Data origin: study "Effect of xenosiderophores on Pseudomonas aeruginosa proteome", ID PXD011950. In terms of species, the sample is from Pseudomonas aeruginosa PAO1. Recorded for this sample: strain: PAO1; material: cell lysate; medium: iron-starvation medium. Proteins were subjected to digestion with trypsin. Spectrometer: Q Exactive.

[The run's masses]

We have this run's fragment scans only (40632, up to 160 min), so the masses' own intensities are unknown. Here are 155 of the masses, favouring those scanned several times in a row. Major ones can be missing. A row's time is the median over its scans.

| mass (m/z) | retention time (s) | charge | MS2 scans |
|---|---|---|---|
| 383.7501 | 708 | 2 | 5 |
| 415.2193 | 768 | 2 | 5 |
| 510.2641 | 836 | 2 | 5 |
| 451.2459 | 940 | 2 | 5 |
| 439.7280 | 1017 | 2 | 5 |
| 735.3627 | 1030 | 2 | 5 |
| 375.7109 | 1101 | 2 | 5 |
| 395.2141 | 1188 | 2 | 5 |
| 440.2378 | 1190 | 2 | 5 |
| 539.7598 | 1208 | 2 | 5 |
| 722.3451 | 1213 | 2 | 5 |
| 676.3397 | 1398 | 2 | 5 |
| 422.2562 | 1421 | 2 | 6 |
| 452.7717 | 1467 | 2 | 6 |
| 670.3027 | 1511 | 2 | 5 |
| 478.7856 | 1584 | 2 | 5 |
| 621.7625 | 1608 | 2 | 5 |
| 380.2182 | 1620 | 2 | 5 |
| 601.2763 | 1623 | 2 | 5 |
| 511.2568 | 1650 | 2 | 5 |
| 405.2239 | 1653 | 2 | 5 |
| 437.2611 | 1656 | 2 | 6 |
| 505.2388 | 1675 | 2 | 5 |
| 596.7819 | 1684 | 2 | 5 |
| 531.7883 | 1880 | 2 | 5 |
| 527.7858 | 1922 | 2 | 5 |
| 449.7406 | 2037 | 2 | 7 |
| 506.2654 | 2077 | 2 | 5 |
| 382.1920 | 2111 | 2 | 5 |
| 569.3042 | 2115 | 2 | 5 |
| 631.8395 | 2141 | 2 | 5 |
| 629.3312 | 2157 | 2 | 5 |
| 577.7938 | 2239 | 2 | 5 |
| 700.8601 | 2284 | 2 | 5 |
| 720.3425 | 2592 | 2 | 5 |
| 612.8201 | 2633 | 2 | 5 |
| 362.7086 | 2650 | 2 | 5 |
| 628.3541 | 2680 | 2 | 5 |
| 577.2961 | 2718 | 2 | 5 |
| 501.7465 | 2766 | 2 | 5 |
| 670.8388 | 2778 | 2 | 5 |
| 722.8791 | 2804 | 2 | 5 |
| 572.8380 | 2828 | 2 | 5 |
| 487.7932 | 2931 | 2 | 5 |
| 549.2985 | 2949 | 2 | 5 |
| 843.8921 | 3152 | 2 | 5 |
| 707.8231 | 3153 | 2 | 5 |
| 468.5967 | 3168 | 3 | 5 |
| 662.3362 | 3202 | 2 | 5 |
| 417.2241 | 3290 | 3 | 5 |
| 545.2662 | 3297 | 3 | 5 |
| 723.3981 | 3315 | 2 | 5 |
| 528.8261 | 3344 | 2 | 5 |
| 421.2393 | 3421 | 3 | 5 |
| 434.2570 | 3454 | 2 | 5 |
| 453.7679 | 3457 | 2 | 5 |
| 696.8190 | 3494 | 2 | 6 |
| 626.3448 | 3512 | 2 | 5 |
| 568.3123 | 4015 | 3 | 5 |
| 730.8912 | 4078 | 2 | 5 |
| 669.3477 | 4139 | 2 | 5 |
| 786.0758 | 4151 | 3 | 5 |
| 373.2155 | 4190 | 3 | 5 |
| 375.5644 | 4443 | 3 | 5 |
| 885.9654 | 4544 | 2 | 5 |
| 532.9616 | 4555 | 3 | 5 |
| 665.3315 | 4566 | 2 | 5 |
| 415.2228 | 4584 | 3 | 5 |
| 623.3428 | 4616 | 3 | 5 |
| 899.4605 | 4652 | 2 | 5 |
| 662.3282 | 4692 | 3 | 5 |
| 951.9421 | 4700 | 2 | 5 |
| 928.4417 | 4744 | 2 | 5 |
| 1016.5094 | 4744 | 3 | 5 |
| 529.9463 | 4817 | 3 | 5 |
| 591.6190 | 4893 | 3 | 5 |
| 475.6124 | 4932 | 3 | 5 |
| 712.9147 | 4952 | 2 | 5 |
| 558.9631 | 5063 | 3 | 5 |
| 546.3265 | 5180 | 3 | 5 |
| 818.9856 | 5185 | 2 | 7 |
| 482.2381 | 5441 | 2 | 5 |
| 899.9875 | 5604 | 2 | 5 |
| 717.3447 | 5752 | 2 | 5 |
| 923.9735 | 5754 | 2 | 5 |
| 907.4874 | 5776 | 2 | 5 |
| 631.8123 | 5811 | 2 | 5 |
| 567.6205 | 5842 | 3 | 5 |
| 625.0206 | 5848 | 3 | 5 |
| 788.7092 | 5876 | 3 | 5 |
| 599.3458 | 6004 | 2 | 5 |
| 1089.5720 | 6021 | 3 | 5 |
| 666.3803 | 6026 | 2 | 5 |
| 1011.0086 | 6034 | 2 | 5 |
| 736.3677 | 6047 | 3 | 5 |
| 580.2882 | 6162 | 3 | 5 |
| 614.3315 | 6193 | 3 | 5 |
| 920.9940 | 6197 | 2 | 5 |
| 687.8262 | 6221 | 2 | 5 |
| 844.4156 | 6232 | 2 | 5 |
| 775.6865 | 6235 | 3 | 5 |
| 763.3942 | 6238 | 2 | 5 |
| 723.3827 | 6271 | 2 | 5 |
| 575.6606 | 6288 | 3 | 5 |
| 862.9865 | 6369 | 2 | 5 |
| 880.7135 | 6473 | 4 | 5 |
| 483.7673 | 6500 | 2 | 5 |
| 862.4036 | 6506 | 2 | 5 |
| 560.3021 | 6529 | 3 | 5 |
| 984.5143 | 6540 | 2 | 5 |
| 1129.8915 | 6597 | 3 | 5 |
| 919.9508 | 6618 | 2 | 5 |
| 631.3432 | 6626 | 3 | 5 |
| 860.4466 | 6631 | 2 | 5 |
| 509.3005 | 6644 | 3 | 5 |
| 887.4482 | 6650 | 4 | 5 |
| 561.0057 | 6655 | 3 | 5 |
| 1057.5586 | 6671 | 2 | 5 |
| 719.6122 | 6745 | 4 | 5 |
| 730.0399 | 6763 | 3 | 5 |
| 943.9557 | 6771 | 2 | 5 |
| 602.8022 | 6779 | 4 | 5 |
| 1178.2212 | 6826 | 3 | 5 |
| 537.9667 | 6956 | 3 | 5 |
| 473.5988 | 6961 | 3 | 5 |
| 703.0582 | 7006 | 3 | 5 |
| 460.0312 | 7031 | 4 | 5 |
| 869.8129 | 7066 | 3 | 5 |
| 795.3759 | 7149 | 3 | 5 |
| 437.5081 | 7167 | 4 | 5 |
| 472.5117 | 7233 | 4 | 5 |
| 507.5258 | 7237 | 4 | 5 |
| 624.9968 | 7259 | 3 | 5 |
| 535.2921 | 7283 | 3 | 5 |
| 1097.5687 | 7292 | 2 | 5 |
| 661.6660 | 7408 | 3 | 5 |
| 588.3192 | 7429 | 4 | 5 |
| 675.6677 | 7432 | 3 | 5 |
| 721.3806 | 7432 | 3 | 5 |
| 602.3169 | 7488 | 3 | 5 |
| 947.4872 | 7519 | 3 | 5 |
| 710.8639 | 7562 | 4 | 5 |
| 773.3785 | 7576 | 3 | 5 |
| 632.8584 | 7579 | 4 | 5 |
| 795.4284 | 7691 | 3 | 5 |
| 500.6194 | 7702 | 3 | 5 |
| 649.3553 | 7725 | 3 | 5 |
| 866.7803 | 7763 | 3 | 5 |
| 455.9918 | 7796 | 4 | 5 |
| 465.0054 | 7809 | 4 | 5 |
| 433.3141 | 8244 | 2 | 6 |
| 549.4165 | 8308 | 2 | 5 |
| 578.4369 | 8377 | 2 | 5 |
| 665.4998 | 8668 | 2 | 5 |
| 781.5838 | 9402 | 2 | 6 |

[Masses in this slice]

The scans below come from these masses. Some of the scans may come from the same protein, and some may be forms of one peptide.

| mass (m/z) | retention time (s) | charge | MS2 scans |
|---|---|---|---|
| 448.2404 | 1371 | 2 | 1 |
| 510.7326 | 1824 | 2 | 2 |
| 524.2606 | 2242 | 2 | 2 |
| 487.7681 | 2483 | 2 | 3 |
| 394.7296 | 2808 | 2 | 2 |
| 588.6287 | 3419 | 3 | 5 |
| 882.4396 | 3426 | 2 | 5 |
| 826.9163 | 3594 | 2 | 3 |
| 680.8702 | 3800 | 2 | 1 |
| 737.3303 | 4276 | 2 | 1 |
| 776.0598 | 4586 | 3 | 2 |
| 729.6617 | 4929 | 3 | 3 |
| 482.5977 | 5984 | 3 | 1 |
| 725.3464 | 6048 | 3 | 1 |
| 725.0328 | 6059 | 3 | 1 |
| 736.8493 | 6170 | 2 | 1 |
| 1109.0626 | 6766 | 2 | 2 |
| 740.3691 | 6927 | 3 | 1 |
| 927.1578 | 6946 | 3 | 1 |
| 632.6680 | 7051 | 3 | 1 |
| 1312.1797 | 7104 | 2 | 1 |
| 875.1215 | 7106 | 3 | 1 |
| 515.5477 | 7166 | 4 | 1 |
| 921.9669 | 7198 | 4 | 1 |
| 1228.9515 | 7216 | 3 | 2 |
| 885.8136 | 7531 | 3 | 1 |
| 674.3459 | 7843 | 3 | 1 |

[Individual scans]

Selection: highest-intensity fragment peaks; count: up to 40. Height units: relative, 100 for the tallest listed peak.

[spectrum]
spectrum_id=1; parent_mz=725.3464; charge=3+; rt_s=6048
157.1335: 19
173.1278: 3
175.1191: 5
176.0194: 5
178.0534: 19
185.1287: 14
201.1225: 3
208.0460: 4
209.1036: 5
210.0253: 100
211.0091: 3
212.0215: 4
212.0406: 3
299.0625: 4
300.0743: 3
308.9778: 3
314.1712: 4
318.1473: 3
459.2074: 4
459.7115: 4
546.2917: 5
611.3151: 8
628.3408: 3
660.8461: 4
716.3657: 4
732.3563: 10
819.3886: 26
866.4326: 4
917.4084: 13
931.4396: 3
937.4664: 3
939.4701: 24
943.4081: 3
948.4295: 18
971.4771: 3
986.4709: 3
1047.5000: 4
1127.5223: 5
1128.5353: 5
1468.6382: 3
Best hit: ALEVGVHC(+57.02)FNVESGEELER
Posterior probability: 0.99
Ion assignments:
* 157.1335 = a2
* 175.1191 = y1
* 185.1287 = b2
* 314.1712 = b3
* 546.2917 = y4
* 732.3563 = y6
* 819.3886 = y7
* 866.4326 = b8
* 948.4295 = y8
* 1047.5000 = y9
* 1127.5223 = b10
* 1128.5353 = b10 M+1
* 1468.6382 = y12

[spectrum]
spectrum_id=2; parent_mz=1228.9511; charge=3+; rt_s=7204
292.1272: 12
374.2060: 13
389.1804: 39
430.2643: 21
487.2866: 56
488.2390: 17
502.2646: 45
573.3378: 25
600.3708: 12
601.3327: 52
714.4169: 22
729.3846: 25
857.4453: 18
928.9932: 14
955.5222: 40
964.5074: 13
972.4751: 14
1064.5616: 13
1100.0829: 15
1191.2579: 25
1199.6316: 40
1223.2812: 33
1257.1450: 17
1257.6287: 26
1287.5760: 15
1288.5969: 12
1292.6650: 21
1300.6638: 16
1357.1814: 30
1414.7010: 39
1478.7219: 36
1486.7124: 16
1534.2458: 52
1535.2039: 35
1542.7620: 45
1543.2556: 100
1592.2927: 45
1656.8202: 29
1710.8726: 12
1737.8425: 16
Best hit: LPYQVQQDEADAQASLATIRADEEQTVNIGPSVK
Posterior probability: 0.99
Ion assignments:
* 292.1272 = internal-YQ
* 374.2060 = b3
* 389.1804 = internal-PYQ
* 430.2643 = y4
* 487.2866 = y5
* 502.2646 = b4
* 573.3378 = a5
* 600.3708 = y6
* 601.3327 = b5
* 714.4169 = y7
* 729.3846 = b6
* 857.4453 = b7
* 928.9932 = y17^2
* 964.5074 = y18^2
* 972.4751 = b8
* 1064.5616 = y20^2
* 1100.0829 = y21^2
* 1191.2579 = y33^3
* 1199.6316 = y23^2
* 1223.2812 = parent-17^3
* 1257.1450 = y24^2
* 1287.5760 = b11
* 1292.6650 = y25^2
* 1300.6638 = y12
* 1357.1814 = y26^2
* 1414.7010 = y27^2
* 1478.7219 = y28^2
* 1486.7124 = y14
* 1534.2458 = b28-18^2
* 1542.7620 = y29^2
* 1543.2556 = b28^2
* 1592.2927 = y30^2
* 1737.8425 = y32^2

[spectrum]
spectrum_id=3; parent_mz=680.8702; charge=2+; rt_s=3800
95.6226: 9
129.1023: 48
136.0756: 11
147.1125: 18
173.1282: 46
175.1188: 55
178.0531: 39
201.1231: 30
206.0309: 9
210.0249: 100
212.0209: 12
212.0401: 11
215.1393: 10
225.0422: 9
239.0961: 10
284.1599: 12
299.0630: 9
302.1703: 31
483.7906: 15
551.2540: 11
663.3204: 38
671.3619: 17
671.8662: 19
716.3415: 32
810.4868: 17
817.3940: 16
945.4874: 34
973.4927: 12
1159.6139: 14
Best hit: TVTIKTPDDIEK via the M+1 peak
Posterior probability: 0.99
Ion assignments:
* 129.1023 = y1-18
* 147.1125 = y1
* 173.1282 = a2
* 201.1231 = b2
* 284.1599 = b3-18
* 302.1703 = b3
* 671.3619 = parent-18^2
* 671.8662 = parent-18^2 M+1
* 716.3415 = y6
* 817.3940 = y7
* 945.4874 = y8
* 1159.6139 = y10

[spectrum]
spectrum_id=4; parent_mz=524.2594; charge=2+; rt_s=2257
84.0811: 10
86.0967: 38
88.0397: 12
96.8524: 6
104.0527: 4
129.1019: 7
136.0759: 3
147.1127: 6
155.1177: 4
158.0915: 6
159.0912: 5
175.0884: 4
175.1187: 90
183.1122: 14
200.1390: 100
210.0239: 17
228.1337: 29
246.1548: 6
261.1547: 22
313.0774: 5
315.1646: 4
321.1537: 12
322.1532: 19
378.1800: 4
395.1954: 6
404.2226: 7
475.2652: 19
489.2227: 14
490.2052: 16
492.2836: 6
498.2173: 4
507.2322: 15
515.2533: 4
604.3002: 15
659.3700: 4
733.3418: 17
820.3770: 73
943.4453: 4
Best hit: NLSEEATQR
Posterior probability: 0.99
Ion assignments:
* 86.0967 = immonium L/I
* 158.0915 = y1-17
* 175.1187 = y1
* 200.1390 = a2
* 228.1337 = b2
* 315.1646 = b3
* 404.2226 = y3
* 475.2652 = y4
* 515.2533 = parent-18^2
* 604.3002 = y5
* 733.3418 = y6
* 820.3770 = y7

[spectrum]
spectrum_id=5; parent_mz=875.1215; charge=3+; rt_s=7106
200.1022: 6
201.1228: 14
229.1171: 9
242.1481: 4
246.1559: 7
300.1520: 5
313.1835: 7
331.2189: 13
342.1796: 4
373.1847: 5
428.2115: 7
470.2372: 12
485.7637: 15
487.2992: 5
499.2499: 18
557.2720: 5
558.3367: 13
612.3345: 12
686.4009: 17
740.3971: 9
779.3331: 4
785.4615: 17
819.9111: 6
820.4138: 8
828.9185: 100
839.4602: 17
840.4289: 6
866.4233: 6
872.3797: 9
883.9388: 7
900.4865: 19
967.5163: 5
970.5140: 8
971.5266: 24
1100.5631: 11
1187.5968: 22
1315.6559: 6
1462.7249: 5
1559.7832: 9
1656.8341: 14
Best hit: DIAQALQVQPPFQSEADVQAQIAR
Posterior probability: 0.99
Ion assignments:
* 200.1022 = internal-AQ
* 201.1228 = a2
* 229.1171 = b2
* 242.1481 = internal-LQ
* 246.1559 = y2
* 300.1520 = b3
* 313.1835 = internal-IAQ
* 342.1796 = internal-PPF
* 373.1847 = internal-PFQ
* 428.2115 = b4
* 470.2372 = internal-QPPF
* 487.2992 = y4
* 499.2499 = b5
* 557.2720 = internal-PPFQS
* 558.3367 = y5
* 612.3345 = b6
* 686.4009 = y6
* 740.3971 = b7
* 785.4615 = y7
* 819.9111 = y15-18^2
* 820.4138 = y15-17^2
* 828.9185 = y15^2
* 839.4602 = b8
* 883.9388 = y16-18^2
* 900.4865 = y8
* 967.5163 = b9
* 971.5266 = y9
* 1100.5631 = y10
* 1187.5968 = y11
* 1315.6559 = y12
* 1462.7249 = y13
* 1559.7832 = y14
* 1656.8341 = y15

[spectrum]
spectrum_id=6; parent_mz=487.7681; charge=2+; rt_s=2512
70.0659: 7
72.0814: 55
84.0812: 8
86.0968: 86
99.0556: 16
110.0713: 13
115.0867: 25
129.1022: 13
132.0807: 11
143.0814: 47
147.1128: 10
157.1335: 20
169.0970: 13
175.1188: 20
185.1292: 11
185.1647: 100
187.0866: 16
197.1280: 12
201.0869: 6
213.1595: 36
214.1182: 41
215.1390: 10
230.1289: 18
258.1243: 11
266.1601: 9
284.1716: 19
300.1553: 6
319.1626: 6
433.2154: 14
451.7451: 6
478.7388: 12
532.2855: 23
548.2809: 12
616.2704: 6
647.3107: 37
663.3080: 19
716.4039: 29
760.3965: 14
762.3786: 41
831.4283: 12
Best hit: VIVDTYHK
Posterior probability: 0.99
Ion assignments:
* 72.0814 = immonium V
* 84.0812 = immonium K-17
* 86.0968 = immonium L/I
* 110.0713 = immonium H
* 129.1022 = y1-18
* 147.1128 = y1
* 185.1647 = a2
* 213.1595 = b2
* 266.1601 = y2-18
* 284.1716 = y2
* 548.2809 = y4
* 663.3080 = y5
* 762.3786 = y6
Likely also present: AAALDVNSGR [z=2] - b2 143.0814, y1 175.1188, b3 214.1182, y4 433.2154, y5 532.2855, y6 647.3107, y7 760.3965, y8 831.4283

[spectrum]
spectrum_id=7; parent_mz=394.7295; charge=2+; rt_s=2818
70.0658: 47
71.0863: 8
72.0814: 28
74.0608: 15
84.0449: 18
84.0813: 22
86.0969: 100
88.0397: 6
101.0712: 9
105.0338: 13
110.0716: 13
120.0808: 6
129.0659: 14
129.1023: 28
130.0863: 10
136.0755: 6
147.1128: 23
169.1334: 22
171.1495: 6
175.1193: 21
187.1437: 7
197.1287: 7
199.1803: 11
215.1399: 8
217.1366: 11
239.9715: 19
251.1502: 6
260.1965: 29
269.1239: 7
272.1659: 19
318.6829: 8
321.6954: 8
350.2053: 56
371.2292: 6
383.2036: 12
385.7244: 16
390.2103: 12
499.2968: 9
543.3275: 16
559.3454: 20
Best hit: AGTGIELK
Posterior probability: 0.98
Ion assignments:
* 74.0608 = immonium T
* 84.0449 = immonium E-18
* 84.0813 = immonium K-17
* 86.0969 = immonium L/I
* 101.0712 = a2
* 129.0659 = b2
* 129.1023 = y1-18
* 130.0863 = y1-17
* 147.1128 = y1
* 260.1965 = y2
* 269.1239 = b4-18
* 321.6954 = y6-18^2
* 350.2053 = y7-18^2
* 371.2292 = y3-18
* 385.7244 = parent-18^2
* 559.3454 = y5

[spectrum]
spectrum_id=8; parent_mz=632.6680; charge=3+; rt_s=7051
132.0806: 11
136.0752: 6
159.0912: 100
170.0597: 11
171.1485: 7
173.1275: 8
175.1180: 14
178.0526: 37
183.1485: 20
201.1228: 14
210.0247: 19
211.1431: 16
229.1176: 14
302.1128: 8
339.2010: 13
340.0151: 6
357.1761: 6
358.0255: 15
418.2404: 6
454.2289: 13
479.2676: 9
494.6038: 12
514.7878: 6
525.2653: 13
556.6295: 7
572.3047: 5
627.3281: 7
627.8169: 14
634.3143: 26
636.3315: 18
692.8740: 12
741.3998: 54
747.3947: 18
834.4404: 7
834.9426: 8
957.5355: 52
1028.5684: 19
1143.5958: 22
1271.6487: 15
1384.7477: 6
Best hit: IDWPLQDAPLLSEKDR
Posterior probability: 0.99
Ion assignments:
* 159.0912 = immonium W
* 175.1180 = y1
* 183.1485 = internal-PL-28
* 201.1228 = a2
* 211.1431 = internal-PL
* 229.1176 = b2
* 302.1128 = internal-DW
* 339.2010 = internal-PLQ
* 357.1761 = internal-LQD
* 418.2404 = y3
* 454.2289 = internal-PLQD
* 479.2676 = y8^2
* 494.6038 = y13^3
* 514.7878 = y9^2
* 525.2653 = internal-PLQDA
* 556.6295 = y14^3
* 572.3047 = y10^2
* 627.3281 = y11-18^2
* 627.8169 = y11-17^2
* 634.3143 = y5
* 636.3315 = y11^2
* 692.8740 = y12^2
* 741.3998 = y13^2
* 747.3947 = y6
* 834.4404 = y14^2
* 834.9426 = y14^2 M+1
* 957.5355 = y8
* 1028.5684 = y9
* 1143.5958 = y10
* 1271.6487 = y11
* 1384.7477 = y12

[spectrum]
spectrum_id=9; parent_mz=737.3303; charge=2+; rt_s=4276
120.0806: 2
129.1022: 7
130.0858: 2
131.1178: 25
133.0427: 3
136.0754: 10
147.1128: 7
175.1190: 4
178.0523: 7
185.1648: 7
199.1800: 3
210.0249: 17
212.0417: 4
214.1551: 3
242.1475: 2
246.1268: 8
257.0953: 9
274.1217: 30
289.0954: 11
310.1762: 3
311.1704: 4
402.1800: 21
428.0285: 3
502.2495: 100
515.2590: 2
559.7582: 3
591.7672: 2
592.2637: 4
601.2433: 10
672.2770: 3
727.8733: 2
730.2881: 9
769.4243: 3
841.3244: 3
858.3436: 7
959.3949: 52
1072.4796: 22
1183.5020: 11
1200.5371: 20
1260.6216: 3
Best hit: LC(+57.02)QITQEC(+57.02)MYK
Posterior probability: 0.99
Ion assignments:
* 129.1022 = y1-18
* 130.0858 = y1-17
* 133.0427 = immonium C(cam)
* 136.0754 = immonium Y
* 147.1128 = y1
* 214.1551 = internal-QI-28
* 242.1475 = internal-QI
* 246.1268 = a2
* 274.1217 = b2
* 289.0954 = internal-C(+57.02)Q
* 310.1762 = y2
* 402.1800 = b3
* 515.2590 = b4
* 591.7672 = y9-18^2
* 592.2637 = y9-17^2
* 601.2433 = y4
* 672.2770 = y10-17^2
* 730.2881 = y5
* 841.3244 = y6-17
* 858.3436 = y6
* 959.3949 = y7
* 1072.4796 = y8
* 1183.5020 = y9-17
* 1200.5371 = y9

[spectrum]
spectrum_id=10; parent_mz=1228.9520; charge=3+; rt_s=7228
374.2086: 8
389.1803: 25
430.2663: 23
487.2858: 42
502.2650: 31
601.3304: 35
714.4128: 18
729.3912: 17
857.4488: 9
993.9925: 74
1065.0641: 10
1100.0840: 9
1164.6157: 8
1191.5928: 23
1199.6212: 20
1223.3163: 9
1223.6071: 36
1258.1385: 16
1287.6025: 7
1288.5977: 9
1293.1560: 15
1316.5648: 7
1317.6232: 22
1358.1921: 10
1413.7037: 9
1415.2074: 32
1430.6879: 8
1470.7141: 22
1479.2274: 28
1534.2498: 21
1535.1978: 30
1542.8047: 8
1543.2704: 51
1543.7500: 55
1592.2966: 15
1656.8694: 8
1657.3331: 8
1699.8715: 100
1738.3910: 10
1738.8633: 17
Same precursor as scan 2 and at about the same time. Shared peaks include scan 2's b6, b7, y4, y5, y7, y21^2, y23^2 and y30^2.
Best hit: LPYQVQQDEADAQASLATIRADEEQTVNIGPSVK
Posterior probability: 0.90
Ion assignments:
* 374.2086 = b3
* 389.1803 = internal-PYQ
* 430.2663 = y4
* 487.2858 = y5
* 502.2650 = b4
* 601.3304 = b5
* 714.4128 = y7
* 729.3912 = b6
* 857.4488 = b7
* 1100.0840 = y21^2
* 1199.6212 = y23^2
* 1534.2498 = b28-18^2
* 1592.2966 = y30^2

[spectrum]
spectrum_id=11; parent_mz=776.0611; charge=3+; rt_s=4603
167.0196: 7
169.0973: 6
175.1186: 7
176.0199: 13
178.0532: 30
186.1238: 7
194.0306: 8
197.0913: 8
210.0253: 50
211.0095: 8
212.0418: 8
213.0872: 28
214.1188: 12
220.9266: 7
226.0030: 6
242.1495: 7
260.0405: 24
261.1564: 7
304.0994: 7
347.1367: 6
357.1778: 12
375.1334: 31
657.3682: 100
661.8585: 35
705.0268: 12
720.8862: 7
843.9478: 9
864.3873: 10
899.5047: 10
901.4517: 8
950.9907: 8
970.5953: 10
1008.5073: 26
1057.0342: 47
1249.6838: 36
Best hit: VNPDVDAQTHPYISTGLKENK
Posterior probability: 0.90
Ion assignments:
* 186.1238 = a2
* 197.0913 = b2-17
* 214.1188 = b2
* 261.1564 = y2
* 705.0268 = y19^3
* 843.9478 = y15^2
* 901.4517 = y16^2
* 950.9907 = y17^2
* 1008.5073 = y18^2
* 1057.0342 = y19^2
* 1249.6838 = y11

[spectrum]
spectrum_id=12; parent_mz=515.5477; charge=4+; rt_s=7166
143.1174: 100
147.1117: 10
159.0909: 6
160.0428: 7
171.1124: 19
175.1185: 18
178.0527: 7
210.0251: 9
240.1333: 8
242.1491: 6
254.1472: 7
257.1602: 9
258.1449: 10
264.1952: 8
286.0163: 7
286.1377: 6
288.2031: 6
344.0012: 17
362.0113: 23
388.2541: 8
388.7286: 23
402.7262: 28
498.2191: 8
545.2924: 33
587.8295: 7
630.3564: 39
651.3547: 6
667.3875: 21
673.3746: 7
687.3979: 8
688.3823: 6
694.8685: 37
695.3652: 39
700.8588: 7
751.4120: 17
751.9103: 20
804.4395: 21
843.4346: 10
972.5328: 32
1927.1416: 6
Best hit: GISVVRPGAHLGDIGEIIQK
Posterior probability: 0.90
Ion assignments:
* 143.1174 = a2
* 147.1117 = y1
* 171.1124 = b2
* 240.1333 = b3-18
* 257.1602 = y2-18
* 258.1449 = b3
* 286.1377 = internal-LGD
* 388.2541 = y3
* 630.3564 = b13^2
* 687.3979 = y6
* 972.5328 = y9

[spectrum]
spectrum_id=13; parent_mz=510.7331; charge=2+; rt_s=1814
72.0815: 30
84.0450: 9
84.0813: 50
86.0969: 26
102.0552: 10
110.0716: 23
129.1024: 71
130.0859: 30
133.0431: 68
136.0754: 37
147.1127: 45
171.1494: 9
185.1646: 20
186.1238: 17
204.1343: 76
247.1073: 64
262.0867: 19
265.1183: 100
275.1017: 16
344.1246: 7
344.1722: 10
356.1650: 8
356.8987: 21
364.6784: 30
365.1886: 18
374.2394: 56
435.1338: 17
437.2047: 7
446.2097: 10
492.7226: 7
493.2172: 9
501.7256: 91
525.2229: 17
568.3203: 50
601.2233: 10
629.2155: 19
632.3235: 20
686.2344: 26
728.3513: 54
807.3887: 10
Best hit: EYC(+57.02)GHGIGK
Posterior probability: 0.99
Ion assignments:
* 84.0450 = immonium E-18
* 84.0813 = immonium K-17
* 86.0969 = immonium L/I
* 102.0552 = a1
* 110.0716 = immonium H
* 129.1024 = y1-18
* 130.0859 = y1-17
* 133.0431 = immonium C(cam)
* 136.0754 = immonium Y
* 147.1127 = y1
* 186.1238 = y2-18
* 204.1343 = y2
* 265.1183 = a2
* 275.1017 = b2-18
* 356.1650 = y7-17^2
* 364.6784 = y7^2
* 374.2394 = y4
* 435.1338 = b3-18
* 446.2097 = y8^2
* 501.7256 = parent-18^2
* 568.3203 = y6
* 629.2155 = b5-18
* 686.2344 = b6-18
* 728.3513 = y7

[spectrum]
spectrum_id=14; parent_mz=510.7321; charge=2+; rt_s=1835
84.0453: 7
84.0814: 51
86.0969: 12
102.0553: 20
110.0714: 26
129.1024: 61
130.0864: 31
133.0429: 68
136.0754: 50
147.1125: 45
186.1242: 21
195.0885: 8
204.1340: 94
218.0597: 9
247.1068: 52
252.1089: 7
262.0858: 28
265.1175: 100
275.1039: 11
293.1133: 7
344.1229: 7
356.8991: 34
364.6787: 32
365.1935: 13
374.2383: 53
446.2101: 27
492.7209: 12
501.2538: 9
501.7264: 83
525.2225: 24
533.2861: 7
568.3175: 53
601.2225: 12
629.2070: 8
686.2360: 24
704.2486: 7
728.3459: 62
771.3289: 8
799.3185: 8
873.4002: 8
Same precursor as scan 13 and at about the same time. Shared peaks include scan 13's y1, y2, y4, y6, y7, y7^2 and y8^2.
Best hit: EYC(+57.02)GHGIGK
Posterior probability: 0.99
Ion assignments:
* 84.0453 = immonium E-18
* 84.0814 = immonium K-17
* 86.0969 = immonium L/I
* 102.0553 = a1
* 110.0714 = immonium H
* 129.1024 = y1-18
* 130.0864 = y1-17
* 133.0429 = immonium C(cam)
* 136.0754 = immonium Y
* 147.1125 = y1
* 186.1242 = y2-18
* 195.0885 = internal-GH
* 204.1340 = y2
* 218.0597 = internal-C(+57.02)G
* 252.1089 = internal-GHG
* 265.1175 = a2
* 275.1039 = b2-18
* 293.1133 = b2
* 364.6787 = y7^2
* 365.1935 = internal-GHGI
* 374.2383 = y4
* 446.2101 = y8^2
* 501.7264 = parent-18^2
* 568.3175 = y6
* 629.2070 = b5-18
* 686.2360 = b6-18
* 704.2486 = b6
* 728.3459 = y7
* 799.3185 = b7-18

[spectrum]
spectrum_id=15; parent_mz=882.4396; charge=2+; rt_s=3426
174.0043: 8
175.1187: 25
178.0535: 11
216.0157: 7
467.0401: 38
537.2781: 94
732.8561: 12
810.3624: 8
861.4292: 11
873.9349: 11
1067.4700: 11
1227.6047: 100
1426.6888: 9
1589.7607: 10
Best hit: AVEQLREQTGDQAYR
Posterior probability: 0.90
Ion assignments:
* 175.1187 = y1
* 537.2781 = y4
* 732.8561 = y12^2
* 810.3624 = y7
* 873.9349 = parent-17^2
* 1067.4700 = y9
* 1227.6047 = b11
* 1426.6888 = b13
* 1589.7607 = b14

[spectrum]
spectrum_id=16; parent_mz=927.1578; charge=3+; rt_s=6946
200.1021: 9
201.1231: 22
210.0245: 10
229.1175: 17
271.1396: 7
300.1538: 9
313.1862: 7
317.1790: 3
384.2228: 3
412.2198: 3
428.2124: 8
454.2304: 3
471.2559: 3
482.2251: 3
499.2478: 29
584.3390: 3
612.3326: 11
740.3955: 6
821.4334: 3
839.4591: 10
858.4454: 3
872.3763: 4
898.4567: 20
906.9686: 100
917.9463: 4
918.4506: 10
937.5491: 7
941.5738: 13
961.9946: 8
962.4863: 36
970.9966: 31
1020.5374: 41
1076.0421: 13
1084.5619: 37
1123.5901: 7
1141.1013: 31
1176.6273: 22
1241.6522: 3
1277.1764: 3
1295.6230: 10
Against scan 5, the neutral mass is about 156.11 Da heavier. Shared peaks include scan 5's b2, b3, b4, b5, b6, b7 and b8. Shifted by that mass, divided by the ion's charge: scan 5's y15^2 to 906.9686 (y16^2 here).
Best hit: DIAQALQVQPPFQSEADVQAQIARR
Posterior probability: 0.90
Ion assignments:
* 200.1021 = internal-AQ
* 201.1231 = a2
* 229.1175 = b2
* 271.1396 = internal-AQA
* 300.1538 = b3
* 313.1862 = internal-IAQ
* 384.2228 = internal-IAQA
* 428.2124 = b4
* 471.2559 = a5
* 482.2251 = b5-17
* 499.2478 = b5
* 584.3390 = a6
* 612.3326 = b6
* 740.3955 = b7
* 839.4591 = b8
* 858.4454 = y15^2
* 898.4567 = y16-17^2
* 906.9686 = y16^2
* 961.9946 = y17-18^2
* 962.4863 = y17-17^2
* 970.9966 = y17^2
* 1020.5374 = y18^2
* 1076.0421 = y19-17^2
* 1084.5619 = y19^2
* 1141.1013 = y20^2
* 1176.6273 = y21^2

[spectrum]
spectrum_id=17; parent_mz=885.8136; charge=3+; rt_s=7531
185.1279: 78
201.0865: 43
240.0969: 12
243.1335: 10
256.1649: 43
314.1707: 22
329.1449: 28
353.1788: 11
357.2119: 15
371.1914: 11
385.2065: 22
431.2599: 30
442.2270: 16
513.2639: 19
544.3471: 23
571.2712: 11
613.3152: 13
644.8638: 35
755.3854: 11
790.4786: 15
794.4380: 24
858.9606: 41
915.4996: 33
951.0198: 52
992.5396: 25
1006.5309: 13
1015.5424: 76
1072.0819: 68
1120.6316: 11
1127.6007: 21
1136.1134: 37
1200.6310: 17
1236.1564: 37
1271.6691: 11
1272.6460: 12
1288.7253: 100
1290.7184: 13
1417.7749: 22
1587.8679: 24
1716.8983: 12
Best hit: ALAEQLEALEGLEPAKSDFVIGNIK
Posterior probability: 0.99
Ion assignments:
* 185.1279 = b2
* 201.0865 = internal-AE
* 243.1335 = internal-LE
* 256.1649 = b3
* 314.1707 = internal-LAE
* 329.1449 = internal-AEQ
* 353.1788 = internal-EQL-18
* 357.2119 = y3-17
* 371.1914 = internal-EQL
* 385.2065 = b4
* 431.2599 = y4
* 442.2270 = internal-LAEQ
* 513.2639 = b5
* 544.3471 = y5
* 644.8638 = y12^2
* 755.3854 = b7
* 790.4786 = y7
* 794.4380 = y15^2
* 858.9606 = y16^2
* 915.4996 = y17^2
* 951.0198 = y18^2
* 992.5396 = y9
* 1006.5309 = y19-18^2
* 1015.5424 = y19^2
* 1072.0819 = y20^2
* 1120.6316 = y10
* 1127.6007 = y21-17^2
* 1136.1134 = y21^2
* 1200.6310 = y22^2
* 1236.1564 = y23^2
* 1288.7253 = y12
* 1417.7749 = y13
* 1587.8679 = y15
* 1716.8983 = y16

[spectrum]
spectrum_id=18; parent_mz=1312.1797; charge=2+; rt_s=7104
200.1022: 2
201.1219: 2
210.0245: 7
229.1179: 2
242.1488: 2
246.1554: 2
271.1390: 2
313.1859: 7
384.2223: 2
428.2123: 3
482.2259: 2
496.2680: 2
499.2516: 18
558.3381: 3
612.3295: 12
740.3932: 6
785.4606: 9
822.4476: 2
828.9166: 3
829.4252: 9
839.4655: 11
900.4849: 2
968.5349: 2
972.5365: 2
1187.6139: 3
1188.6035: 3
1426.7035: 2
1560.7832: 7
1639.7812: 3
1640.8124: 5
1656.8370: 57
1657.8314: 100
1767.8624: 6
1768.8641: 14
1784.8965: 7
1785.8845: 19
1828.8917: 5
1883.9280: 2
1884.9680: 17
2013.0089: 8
The same neutral mass as scan 5, at another charge and at about the same time. The peaks in common include scan 5's b8, y2, y5, y7, y8, y11, y15 and y15^2.
Best hit: DIAQALQVQPPFQSEADVQAQIAR
Posterior probability: 0.99
Ion assignments:
* 200.1022 = internal-AQ
* 201.1219 = a2
* 229.1179 = b2
* 242.1488 = internal-LQ
* 246.1554 = y2
* 271.1390 = internal-AQA
* 313.1859 = internal-IAQ
* 384.2223 = internal-IAQA
* 428.2123 = b4
* 482.2259 = b5-17
* 499.2516 = b5
* 558.3381 = y5
* 612.3295 = b6
* 740.3932 = b7
* 785.4606 = y7
* 822.4476 = b8-17
* 828.9166 = y15^2
* 839.4655 = b8
* 900.4849 = y8
* 1187.6139 = y11
* 1639.7812 = y15-17
* 1656.8370 = y15
* 1657.8314 = y15 M+1
* 1767.8624 = y16-17
* 1784.8965 = y16
* 1883.9280 = y17

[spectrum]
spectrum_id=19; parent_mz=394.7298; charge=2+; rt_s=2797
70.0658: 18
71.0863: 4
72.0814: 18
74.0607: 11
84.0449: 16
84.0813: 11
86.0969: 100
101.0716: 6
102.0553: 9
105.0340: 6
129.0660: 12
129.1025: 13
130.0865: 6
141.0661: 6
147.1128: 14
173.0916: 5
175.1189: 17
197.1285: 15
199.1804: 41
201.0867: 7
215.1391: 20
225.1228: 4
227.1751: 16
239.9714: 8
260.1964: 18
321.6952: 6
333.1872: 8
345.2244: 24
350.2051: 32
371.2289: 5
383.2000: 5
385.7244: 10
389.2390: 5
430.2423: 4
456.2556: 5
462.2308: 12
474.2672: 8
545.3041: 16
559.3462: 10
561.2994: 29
Same precursor as scan 7 and at about the same time. The peaks in common include that scan's b2, y1, y2 and y5.
Best hit: AGTGIELK
Posterior probability: 0.99
Ion assignments:
* 74.0607 = immonium T
* 84.0449 = immonium E-18
* 84.0813 = immonium K-17
* 86.0969 = immonium L/I
* 101.0716 = a2
* 102.0553 = immonium E
* 129.0660 = b2
* 129.1025 = y1-18
* 130.0865 = y1-17
* 147.1128 = y1
* 260.1964 = y2
* 321.6952 = y6-18^2
* 350.2051 = y7-18^2
* 371.2289 = y3-18
* 385.7244 = parent-18^2
* 389.2390 = y3
* 559.3462 = y5

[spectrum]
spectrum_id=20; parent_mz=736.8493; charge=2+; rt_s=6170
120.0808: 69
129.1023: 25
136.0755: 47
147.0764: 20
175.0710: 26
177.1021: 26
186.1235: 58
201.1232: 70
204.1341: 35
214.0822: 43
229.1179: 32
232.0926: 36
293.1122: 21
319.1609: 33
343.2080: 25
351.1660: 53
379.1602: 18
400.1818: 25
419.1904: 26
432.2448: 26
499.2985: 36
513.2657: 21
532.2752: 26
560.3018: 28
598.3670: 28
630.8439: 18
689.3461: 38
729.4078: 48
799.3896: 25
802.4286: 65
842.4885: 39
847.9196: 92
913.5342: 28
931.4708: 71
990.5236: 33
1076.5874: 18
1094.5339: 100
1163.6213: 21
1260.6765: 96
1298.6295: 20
Best hit: SSGFYELEQLDGK
Posterior probability: 0.99
Ion assignments:
* 120.0808 = immonium F
* 129.1023 = y1-18
* 136.0755 = immonium Y
* 147.0764 = a2
* 175.0710 = b2
* 186.1235 = y2-18
* 201.1232 = internal-LD-28
* 204.1341 = y2
* 214.0822 = b3-18
* 229.1179 = internal-LD
* 232.0926 = b3
* 293.1122 = internal-YE
* 319.1609 = y3
* 351.1660 = a4
* 379.1602 = b4
* 432.2448 = y4
* 560.3018 = y5
* 689.3461 = y6
* 802.4286 = y7
* 931.4708 = y8
* 1094.5339 = y9
* 1298.6295 = y11
Likely also present: NVPSYALMVGVPAR [z=2] - y3 343.2080, y5 499.2985, y6 598.3670, y7 729.4078, y8 842.4885, y10 1076.5874, y11 1163.6213, y12 1260.6765

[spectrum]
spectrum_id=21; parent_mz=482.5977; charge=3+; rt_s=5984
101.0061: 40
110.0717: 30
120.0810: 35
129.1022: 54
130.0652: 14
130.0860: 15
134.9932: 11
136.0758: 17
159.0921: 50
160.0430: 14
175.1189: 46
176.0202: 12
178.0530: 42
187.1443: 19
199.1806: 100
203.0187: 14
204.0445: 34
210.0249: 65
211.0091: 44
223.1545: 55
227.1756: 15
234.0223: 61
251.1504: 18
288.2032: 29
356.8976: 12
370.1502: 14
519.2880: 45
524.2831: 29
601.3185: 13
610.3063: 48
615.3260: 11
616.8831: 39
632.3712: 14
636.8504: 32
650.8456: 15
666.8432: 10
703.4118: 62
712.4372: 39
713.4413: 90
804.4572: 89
Best hit: LLGDGWTAITKDR
Posterior probability: 0.99
Ion assignments:
* 159.0921 = immonium W
* 175.1189 = y1
* 199.1806 = a2
* 227.1756 = b2
* 519.2880 = y4
* 524.2831 = y9^2
* 610.3063 = y11^2
* 632.3712 = y5
* 666.8432 = y12^2
* 703.4118 = y6
* 804.4572 = y7

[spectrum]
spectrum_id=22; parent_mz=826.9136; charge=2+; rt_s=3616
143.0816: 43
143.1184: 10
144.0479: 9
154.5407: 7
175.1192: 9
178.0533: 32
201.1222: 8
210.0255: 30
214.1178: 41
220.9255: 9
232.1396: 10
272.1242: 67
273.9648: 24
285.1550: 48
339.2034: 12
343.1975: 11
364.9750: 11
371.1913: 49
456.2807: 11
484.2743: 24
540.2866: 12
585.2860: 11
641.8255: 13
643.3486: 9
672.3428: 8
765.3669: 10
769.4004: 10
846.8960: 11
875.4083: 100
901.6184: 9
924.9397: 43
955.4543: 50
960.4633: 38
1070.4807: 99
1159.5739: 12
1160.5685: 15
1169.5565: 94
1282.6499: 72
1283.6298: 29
Best hit: AAEVLVDGEQTHEVR
Posterior probability: 0.99
Ion assignments:
* 143.0816 = b2
* 175.1192 = y1
* 272.1242 = b3
* 343.1975 = a4
* 371.1913 = b4
* 456.2807 = a5
* 484.2743 = b5
* 540.2866 = y4
* 585.2860 = y10^2
* 641.8255 = y11^2
* 769.4004 = y6
* 955.4543 = y8
* 1070.4807 = y9
* 1169.5565 = y10
* 1282.6499 = y11

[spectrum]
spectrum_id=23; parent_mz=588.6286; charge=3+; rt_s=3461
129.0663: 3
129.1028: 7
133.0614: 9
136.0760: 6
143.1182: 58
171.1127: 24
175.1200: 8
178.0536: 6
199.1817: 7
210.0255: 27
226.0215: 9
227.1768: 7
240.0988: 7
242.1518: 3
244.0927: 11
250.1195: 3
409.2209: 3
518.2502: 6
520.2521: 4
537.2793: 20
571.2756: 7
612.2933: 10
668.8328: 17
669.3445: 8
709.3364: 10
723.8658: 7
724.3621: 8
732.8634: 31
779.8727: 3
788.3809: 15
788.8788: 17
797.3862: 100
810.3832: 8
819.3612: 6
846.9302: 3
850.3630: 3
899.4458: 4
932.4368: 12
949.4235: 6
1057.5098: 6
The same neutral mass as scan 15, in a different charge state. The peaks in common include that scan's y1, y4 and y12^2.
Best hit: AVEQLREQTGDQAYR
Posterior probability: 0.99
Ion assignments:
* 136.0760 = immonium Y
* 143.1182 = a2
* 171.1127 = b2
* 175.1200 = y1
* 242.1518 = internal-QL
* 244.0927 = internal-DQ
* 409.2209 = y3
* 520.2521 = y4-17
* 537.2793 = y4
* 612.2933 = y10^2
* 668.8328 = y11^2
* 709.3364 = y6
* 723.8658 = y12-18^2
* 724.3621 = y12-17^2
* 732.8634 = y12^2
* 788.3809 = y13-18^2
* 788.8788 = y13-17^2
* 797.3862 = y13^2
* 810.3832 = y7
* 846.9302 = y14^2

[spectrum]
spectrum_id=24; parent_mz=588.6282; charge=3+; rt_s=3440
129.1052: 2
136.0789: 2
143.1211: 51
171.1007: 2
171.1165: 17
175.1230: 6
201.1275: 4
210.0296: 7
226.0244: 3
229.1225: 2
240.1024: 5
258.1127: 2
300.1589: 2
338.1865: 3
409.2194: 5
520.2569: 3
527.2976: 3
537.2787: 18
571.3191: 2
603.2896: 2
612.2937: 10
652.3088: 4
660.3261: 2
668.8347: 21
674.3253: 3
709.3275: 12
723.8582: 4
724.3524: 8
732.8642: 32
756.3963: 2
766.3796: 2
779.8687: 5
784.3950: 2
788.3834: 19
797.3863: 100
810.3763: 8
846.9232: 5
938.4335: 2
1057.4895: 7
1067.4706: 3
Same precursor as scan 23 and at about the same time. Recurring here: scan 23's y4, y6, y7, y10^2, y11^2, y12^2, y13^2 and y14^2.
Best hit: AVEQLREQTGDQAYR
Posterior probability: 0.99
Ion assignments:
* 300.1589 = b3
* 338.1865 = y2
* 409.2194 = y3
* 520.2569 = y4-17
* 527.2976 = internal-EQLR
* 537.2787 = y4
* 603.2896 = y10-18^2
* 612.2937 = y10^2
* 652.3088 = y5
* 660.3261 = y11-17^2
* 668.8347 = y11^2
* 709.3275 = y6
* 723.8582 = y12-18^2
* 724.3524 = y12-17^2
* 732.8642 = y12^2
* 788.3834 = y13-18^2
* 797.3863 = y13^2
* 810.3763 = y7
* 846.9232 = y14^2
* 938.4335 = y8
* 1067.4706 = y9

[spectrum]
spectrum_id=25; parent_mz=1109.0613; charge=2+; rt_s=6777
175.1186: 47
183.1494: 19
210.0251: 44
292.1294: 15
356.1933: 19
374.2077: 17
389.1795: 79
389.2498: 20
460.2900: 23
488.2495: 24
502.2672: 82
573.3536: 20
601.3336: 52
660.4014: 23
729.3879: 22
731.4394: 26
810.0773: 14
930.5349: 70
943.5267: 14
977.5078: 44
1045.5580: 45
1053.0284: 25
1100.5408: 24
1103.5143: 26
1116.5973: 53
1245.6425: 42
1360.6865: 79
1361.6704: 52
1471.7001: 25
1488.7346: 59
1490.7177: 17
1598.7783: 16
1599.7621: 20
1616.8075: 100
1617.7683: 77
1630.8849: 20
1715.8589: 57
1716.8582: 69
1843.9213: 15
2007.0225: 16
Relative to scan 2, the neutral mass is about 1467.72 Da lighter. Recurring here: scan 2's b3, b4, b5 and b6.
Best hit: LPYQVQQDEADAQASLATIR
Posterior probability: 0.99
Ion assignments:
* 175.1186 = y1
* 183.1494 = a2
* 292.1294 = internal-YQ
* 356.1933 = b3-18
* 374.2077 = b3
* 389.1795 = internal-PYQ
* 389.2498 = y3
* 460.2900 = y4
* 488.2495 = internal-PYQV
* 502.2672 = b4
* 601.3336 = b5
* 660.4014 = y6
* 729.3879 = b6
* 731.4394 = y7
* 930.5349 = y9
* 1045.5580 = y10
* 1100.5408 = parent-17^2
* 1116.5973 = y11
* 1245.6425 = y12
* 1360.6865 = y13
* 1471.7001 = y14-17
* 1488.7346 = y14
* 1598.7783 = y15-18
* 1599.7621 = y15-17
* 1616.8075 = y15
* 1715.8589 = y16
* 1716.8582 = y16 M+1
* 1843.9213 = y17

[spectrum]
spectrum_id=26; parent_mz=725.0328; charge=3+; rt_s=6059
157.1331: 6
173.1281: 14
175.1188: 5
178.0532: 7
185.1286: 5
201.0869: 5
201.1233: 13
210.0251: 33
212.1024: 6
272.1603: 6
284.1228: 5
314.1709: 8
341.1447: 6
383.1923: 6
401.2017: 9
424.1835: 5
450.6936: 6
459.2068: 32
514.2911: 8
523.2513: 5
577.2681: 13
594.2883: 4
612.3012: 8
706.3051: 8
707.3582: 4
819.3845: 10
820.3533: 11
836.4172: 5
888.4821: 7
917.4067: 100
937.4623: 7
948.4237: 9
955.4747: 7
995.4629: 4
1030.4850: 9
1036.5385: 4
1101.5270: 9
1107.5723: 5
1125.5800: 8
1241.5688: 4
Best hit: unidentified

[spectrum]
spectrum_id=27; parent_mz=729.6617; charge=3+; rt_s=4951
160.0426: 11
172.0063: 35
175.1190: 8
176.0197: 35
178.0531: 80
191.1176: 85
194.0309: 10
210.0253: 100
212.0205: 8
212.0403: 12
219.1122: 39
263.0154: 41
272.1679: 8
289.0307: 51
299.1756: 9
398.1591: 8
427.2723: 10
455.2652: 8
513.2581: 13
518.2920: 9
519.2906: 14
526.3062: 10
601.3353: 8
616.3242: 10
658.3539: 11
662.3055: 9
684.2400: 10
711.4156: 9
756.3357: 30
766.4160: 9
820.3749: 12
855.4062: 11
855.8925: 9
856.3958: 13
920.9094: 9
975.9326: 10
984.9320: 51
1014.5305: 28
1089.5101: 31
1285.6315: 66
Best hit: AFEEAC(+57.02)GHPVSFVQDNHSR
Posterior probability: 0.99
Ion assignments:
* 175.1190 = y1
* 191.1176 = a2
* 219.1122 = b2
* 513.2581 = y4
* 658.3539 = internal-PVSFVQ
* 756.3357 = y6
* 820.3749 = y14^2
* 855.4062 = y7
* 855.8925 = y15^2
* 856.3958 = y15^2 M+1
* 975.9326 = y17-18^2
* 984.9320 = y17^2
* 1089.5101 = y9
* 1285.6315 = y11

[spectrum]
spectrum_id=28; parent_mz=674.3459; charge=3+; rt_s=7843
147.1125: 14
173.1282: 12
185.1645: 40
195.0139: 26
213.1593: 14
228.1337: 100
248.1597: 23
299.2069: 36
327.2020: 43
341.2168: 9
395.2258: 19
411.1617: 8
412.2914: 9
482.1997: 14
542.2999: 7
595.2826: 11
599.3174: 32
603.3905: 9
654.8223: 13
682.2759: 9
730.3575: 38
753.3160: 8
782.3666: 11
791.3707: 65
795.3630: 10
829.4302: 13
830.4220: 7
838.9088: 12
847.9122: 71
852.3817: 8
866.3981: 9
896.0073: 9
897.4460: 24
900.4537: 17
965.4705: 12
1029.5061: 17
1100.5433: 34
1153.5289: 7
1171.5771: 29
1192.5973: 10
Best hit: GGLVIGTDHAAEAVMGFFTK
Posterior probability: 0.99
Ion assignments:
* 147.1125 = y1
* 185.1645 = internal-LV-28
* 213.1593 = internal-LV
* 228.1337 = b3
* 248.1597 = y2
* 299.2069 = a4
* 327.2020 = b4
* 395.2258 = y3
* 411.1617 = internal-GTDH
* 542.2999 = y4
* 599.3174 = y5
* 654.8223 = y12^2
* 730.3575 = y6
* 782.3666 = y15-18^2
* 791.3707 = y15^2
* 829.4302 = y7
* 838.9088 = y16-18^2
* 847.9122 = y16^2
* 897.4460 = y17^2
* 1029.5061 = y9
* 1100.5433 = y10
* 1171.5771 = y11
* 1192.5973 = b13

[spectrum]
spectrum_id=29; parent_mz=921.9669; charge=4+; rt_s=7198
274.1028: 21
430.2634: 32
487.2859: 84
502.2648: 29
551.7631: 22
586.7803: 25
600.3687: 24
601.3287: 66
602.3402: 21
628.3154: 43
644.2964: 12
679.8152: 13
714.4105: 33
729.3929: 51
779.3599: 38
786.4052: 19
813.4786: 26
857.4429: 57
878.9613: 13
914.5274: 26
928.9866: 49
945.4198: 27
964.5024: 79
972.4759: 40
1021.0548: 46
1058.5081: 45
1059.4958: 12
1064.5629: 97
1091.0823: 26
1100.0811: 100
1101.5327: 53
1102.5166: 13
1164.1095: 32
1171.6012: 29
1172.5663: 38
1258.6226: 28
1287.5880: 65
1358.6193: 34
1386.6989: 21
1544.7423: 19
Same neutral mass as scan 10, in a different charge state. The peaks in common include scan 10's b4, b5, b6, b7, y4, y5, y7 and y21^2.
Best hit: LPYQVQQDEADAQASLATIRADEEQTVNIGPSVK
Posterior probability: 0.90
Could also be: PLYQVQQDEADAQASLATIRADEEQTVNIGPSVK (confidence 0.10)
The peaks leave doubt about the order of one residue pair.
Ion assignments for the leading candidate:
* 430.2634 = y4
* 487.2859 = y5
* 502.2648 = b4
* 600.3687 = y6
* 601.3287 = b5
* 714.4105 = y7
* 729.3929 = b6
* 813.4786 = y8
* 857.4429 = b7
* 914.5274 = y9
* 928.9866 = y17^2
* 964.5024 = y18^2
* 972.4759 = b8
* 1021.0548 = y19^2
* 1064.5629 = y20^2
* 1091.0823 = y21-18^2
* 1100.0811 = y21^2
* 1101.5327 = b9
* 1164.1095 = y22^2
* 1172.5663 = b10
* 1287.5880 = b11
* 1358.6193 = b12

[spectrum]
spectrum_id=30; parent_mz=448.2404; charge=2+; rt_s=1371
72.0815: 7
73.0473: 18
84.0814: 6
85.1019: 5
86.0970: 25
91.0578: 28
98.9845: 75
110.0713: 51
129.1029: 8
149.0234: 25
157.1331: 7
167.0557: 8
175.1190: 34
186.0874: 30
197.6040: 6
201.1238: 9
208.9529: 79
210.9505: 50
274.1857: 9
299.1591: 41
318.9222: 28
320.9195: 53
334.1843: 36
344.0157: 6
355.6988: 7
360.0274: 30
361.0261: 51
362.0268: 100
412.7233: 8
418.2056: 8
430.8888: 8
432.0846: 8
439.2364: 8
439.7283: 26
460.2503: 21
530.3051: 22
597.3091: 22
Best hit: ANIHGEVR
Posterior probability: 0.99
Ion assignments:
* 72.0815 = immonium V
* 86.0970 = immonium L/I
* 110.0713 = immonium H
* 175.1190 = y1
* 186.0874 = b2
* 274.1857 = y2
* 299.1591 = y5^2
* 355.6988 = y6^2
* 412.7233 = y7^2
* 439.2364 = parent-18^2
* 439.7283 = parent-17^2
* 460.2503 = y4
* 597.3091 = y5

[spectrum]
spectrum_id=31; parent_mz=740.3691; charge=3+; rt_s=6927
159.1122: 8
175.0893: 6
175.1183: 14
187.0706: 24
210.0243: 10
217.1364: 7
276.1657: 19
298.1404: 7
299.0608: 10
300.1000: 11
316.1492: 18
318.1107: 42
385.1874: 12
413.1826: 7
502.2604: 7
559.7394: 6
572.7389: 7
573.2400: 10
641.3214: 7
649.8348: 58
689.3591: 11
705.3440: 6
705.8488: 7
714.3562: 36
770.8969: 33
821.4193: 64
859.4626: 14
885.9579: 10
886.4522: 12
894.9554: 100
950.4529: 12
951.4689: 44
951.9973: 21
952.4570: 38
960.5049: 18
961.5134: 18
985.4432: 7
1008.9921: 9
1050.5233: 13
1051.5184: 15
Best hit: EGMIFTIEPMINQGRPETR
Posterior probability: 0.99
Ion assignments:
* 175.1183 = y1
* 187.0706 = b2
* 276.1657 = y2
* 300.1000 = b3-18
* 318.1107 = b3
* 413.1826 = b4-18
* 502.2604 = y4
* 641.3214 = y11-17^2
* 649.8348 = y11^2
* 705.3440 = y12-18^2
* 705.8488 = y12-18^2 M+1
* 714.3562 = y12^2
* 770.8969 = y13^2
* 821.4193 = y14^2
* 894.9554 = y15^2

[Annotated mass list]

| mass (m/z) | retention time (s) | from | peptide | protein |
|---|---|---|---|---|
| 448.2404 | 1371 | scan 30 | ANIHGEVR | ppx |
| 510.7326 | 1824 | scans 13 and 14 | EYC(+57.02)GHGIGK | map |
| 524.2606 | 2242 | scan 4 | NLSEEATQR | ppx |
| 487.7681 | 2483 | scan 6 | VIVDTYHK | nadE |
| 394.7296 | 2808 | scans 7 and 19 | AGTGIELK | map |
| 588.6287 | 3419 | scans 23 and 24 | AVEQLREQTGDQAYR | nadE |
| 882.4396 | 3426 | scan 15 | AVEQLREQTGDQAYR | nadE |
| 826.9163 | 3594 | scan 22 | AAEVLVDGEQTHEVR | lysA |
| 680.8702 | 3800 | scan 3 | TVTIKTPDDIEK via the M+1 peak | map |
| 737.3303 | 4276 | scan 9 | LC(+57.02)QITQEC(+57.02)MYK | map |
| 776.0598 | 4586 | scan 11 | VNPDVDAQTHPYISTGLKENK | lysA |
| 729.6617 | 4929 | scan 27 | AFEEAC(+57.02)GHPVSFVQDNHSR | rmlC |
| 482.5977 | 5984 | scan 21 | LLGDGWTAITKDR | map |
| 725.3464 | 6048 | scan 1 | ALEVGVHC(+57.02)FNVESGEELER | lysA |
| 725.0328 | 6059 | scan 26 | no label | - |
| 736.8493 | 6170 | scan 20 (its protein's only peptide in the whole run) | SSGFYELEQLDGK | Lipoprotein YgdI/YgdR-like SH3-like domain-containing protein (Q9I129) (rests on one peptide) |
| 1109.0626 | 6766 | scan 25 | LPYQVQQDEADAQASLATIR | nadE |
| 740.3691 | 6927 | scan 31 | EGMIFTIEPMINQGRPETR | map |
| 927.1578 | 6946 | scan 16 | DIAQALQVQPPFQSEADVQAQIARR | nadE |
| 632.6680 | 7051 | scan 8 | IDWPLQDAPLLSEKDR | rmlC |
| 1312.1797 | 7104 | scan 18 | DIAQALQVQPPFQSEADVQAQIAR | nadE |
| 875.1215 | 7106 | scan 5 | DIAQALQVQPPFQSEADVQAQIAR | nadE |
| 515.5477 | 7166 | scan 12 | GISVVRPGAHLGDIGEIIQK | map |
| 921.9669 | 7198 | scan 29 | LPYQVQQDEADAQASLATIRADEEQTVNIGPSVK | nadE |
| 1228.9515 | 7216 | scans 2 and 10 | LPYQVQQDEADAQASLATIRADEEQTVNIGPSVK | nadE |
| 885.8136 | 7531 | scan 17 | ALAEQLEALEGLEPAKSDFVIGNIK | nadE |
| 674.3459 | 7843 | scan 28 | GGLVIGTDHAAEAVMGFFTK | nadE |

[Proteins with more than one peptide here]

- Scans 1, 11 and 22: 3 peptides of Diaminopimelate decarboxylase (lysA, P19572). These scans cover residues 114-132, 150-170 and 384-398 of its 415 residues.
- Scans 2, 5, 6, 10, 15, 16, 17, 18, 23, 24, 25, 28 and 29: 8 peptides of NH(3)-dependent NAD(+) synthetase (nadE, Q9HUP3). These scans cover residues 7-31, 67-81, 87-145, 161-180 and 257-264 of its 275 residues.
- Scans 3, 7, 9, 12, 13, 14, 19, 21 and 31: 7 peptides of Methionine aminopeptidase (map, Q9HXY1). These scans cover residues 2-13, 124-154, 166-174 and 188-227 of its 261 residues.
- Scans 4 and 30: 2 peptides of Exopolyphosphatase (ppx, Q9ZN70). These scans cover residues 34-41 and 61-69 of its 506 residues.
- Scans 8 and 27: 2 peptides of dTDP-4-dehydrorhamnose 3,5-epimerase (rmlC, Q9HU21). These scans cover residues 34-52 and 154-169 of its 181 residues.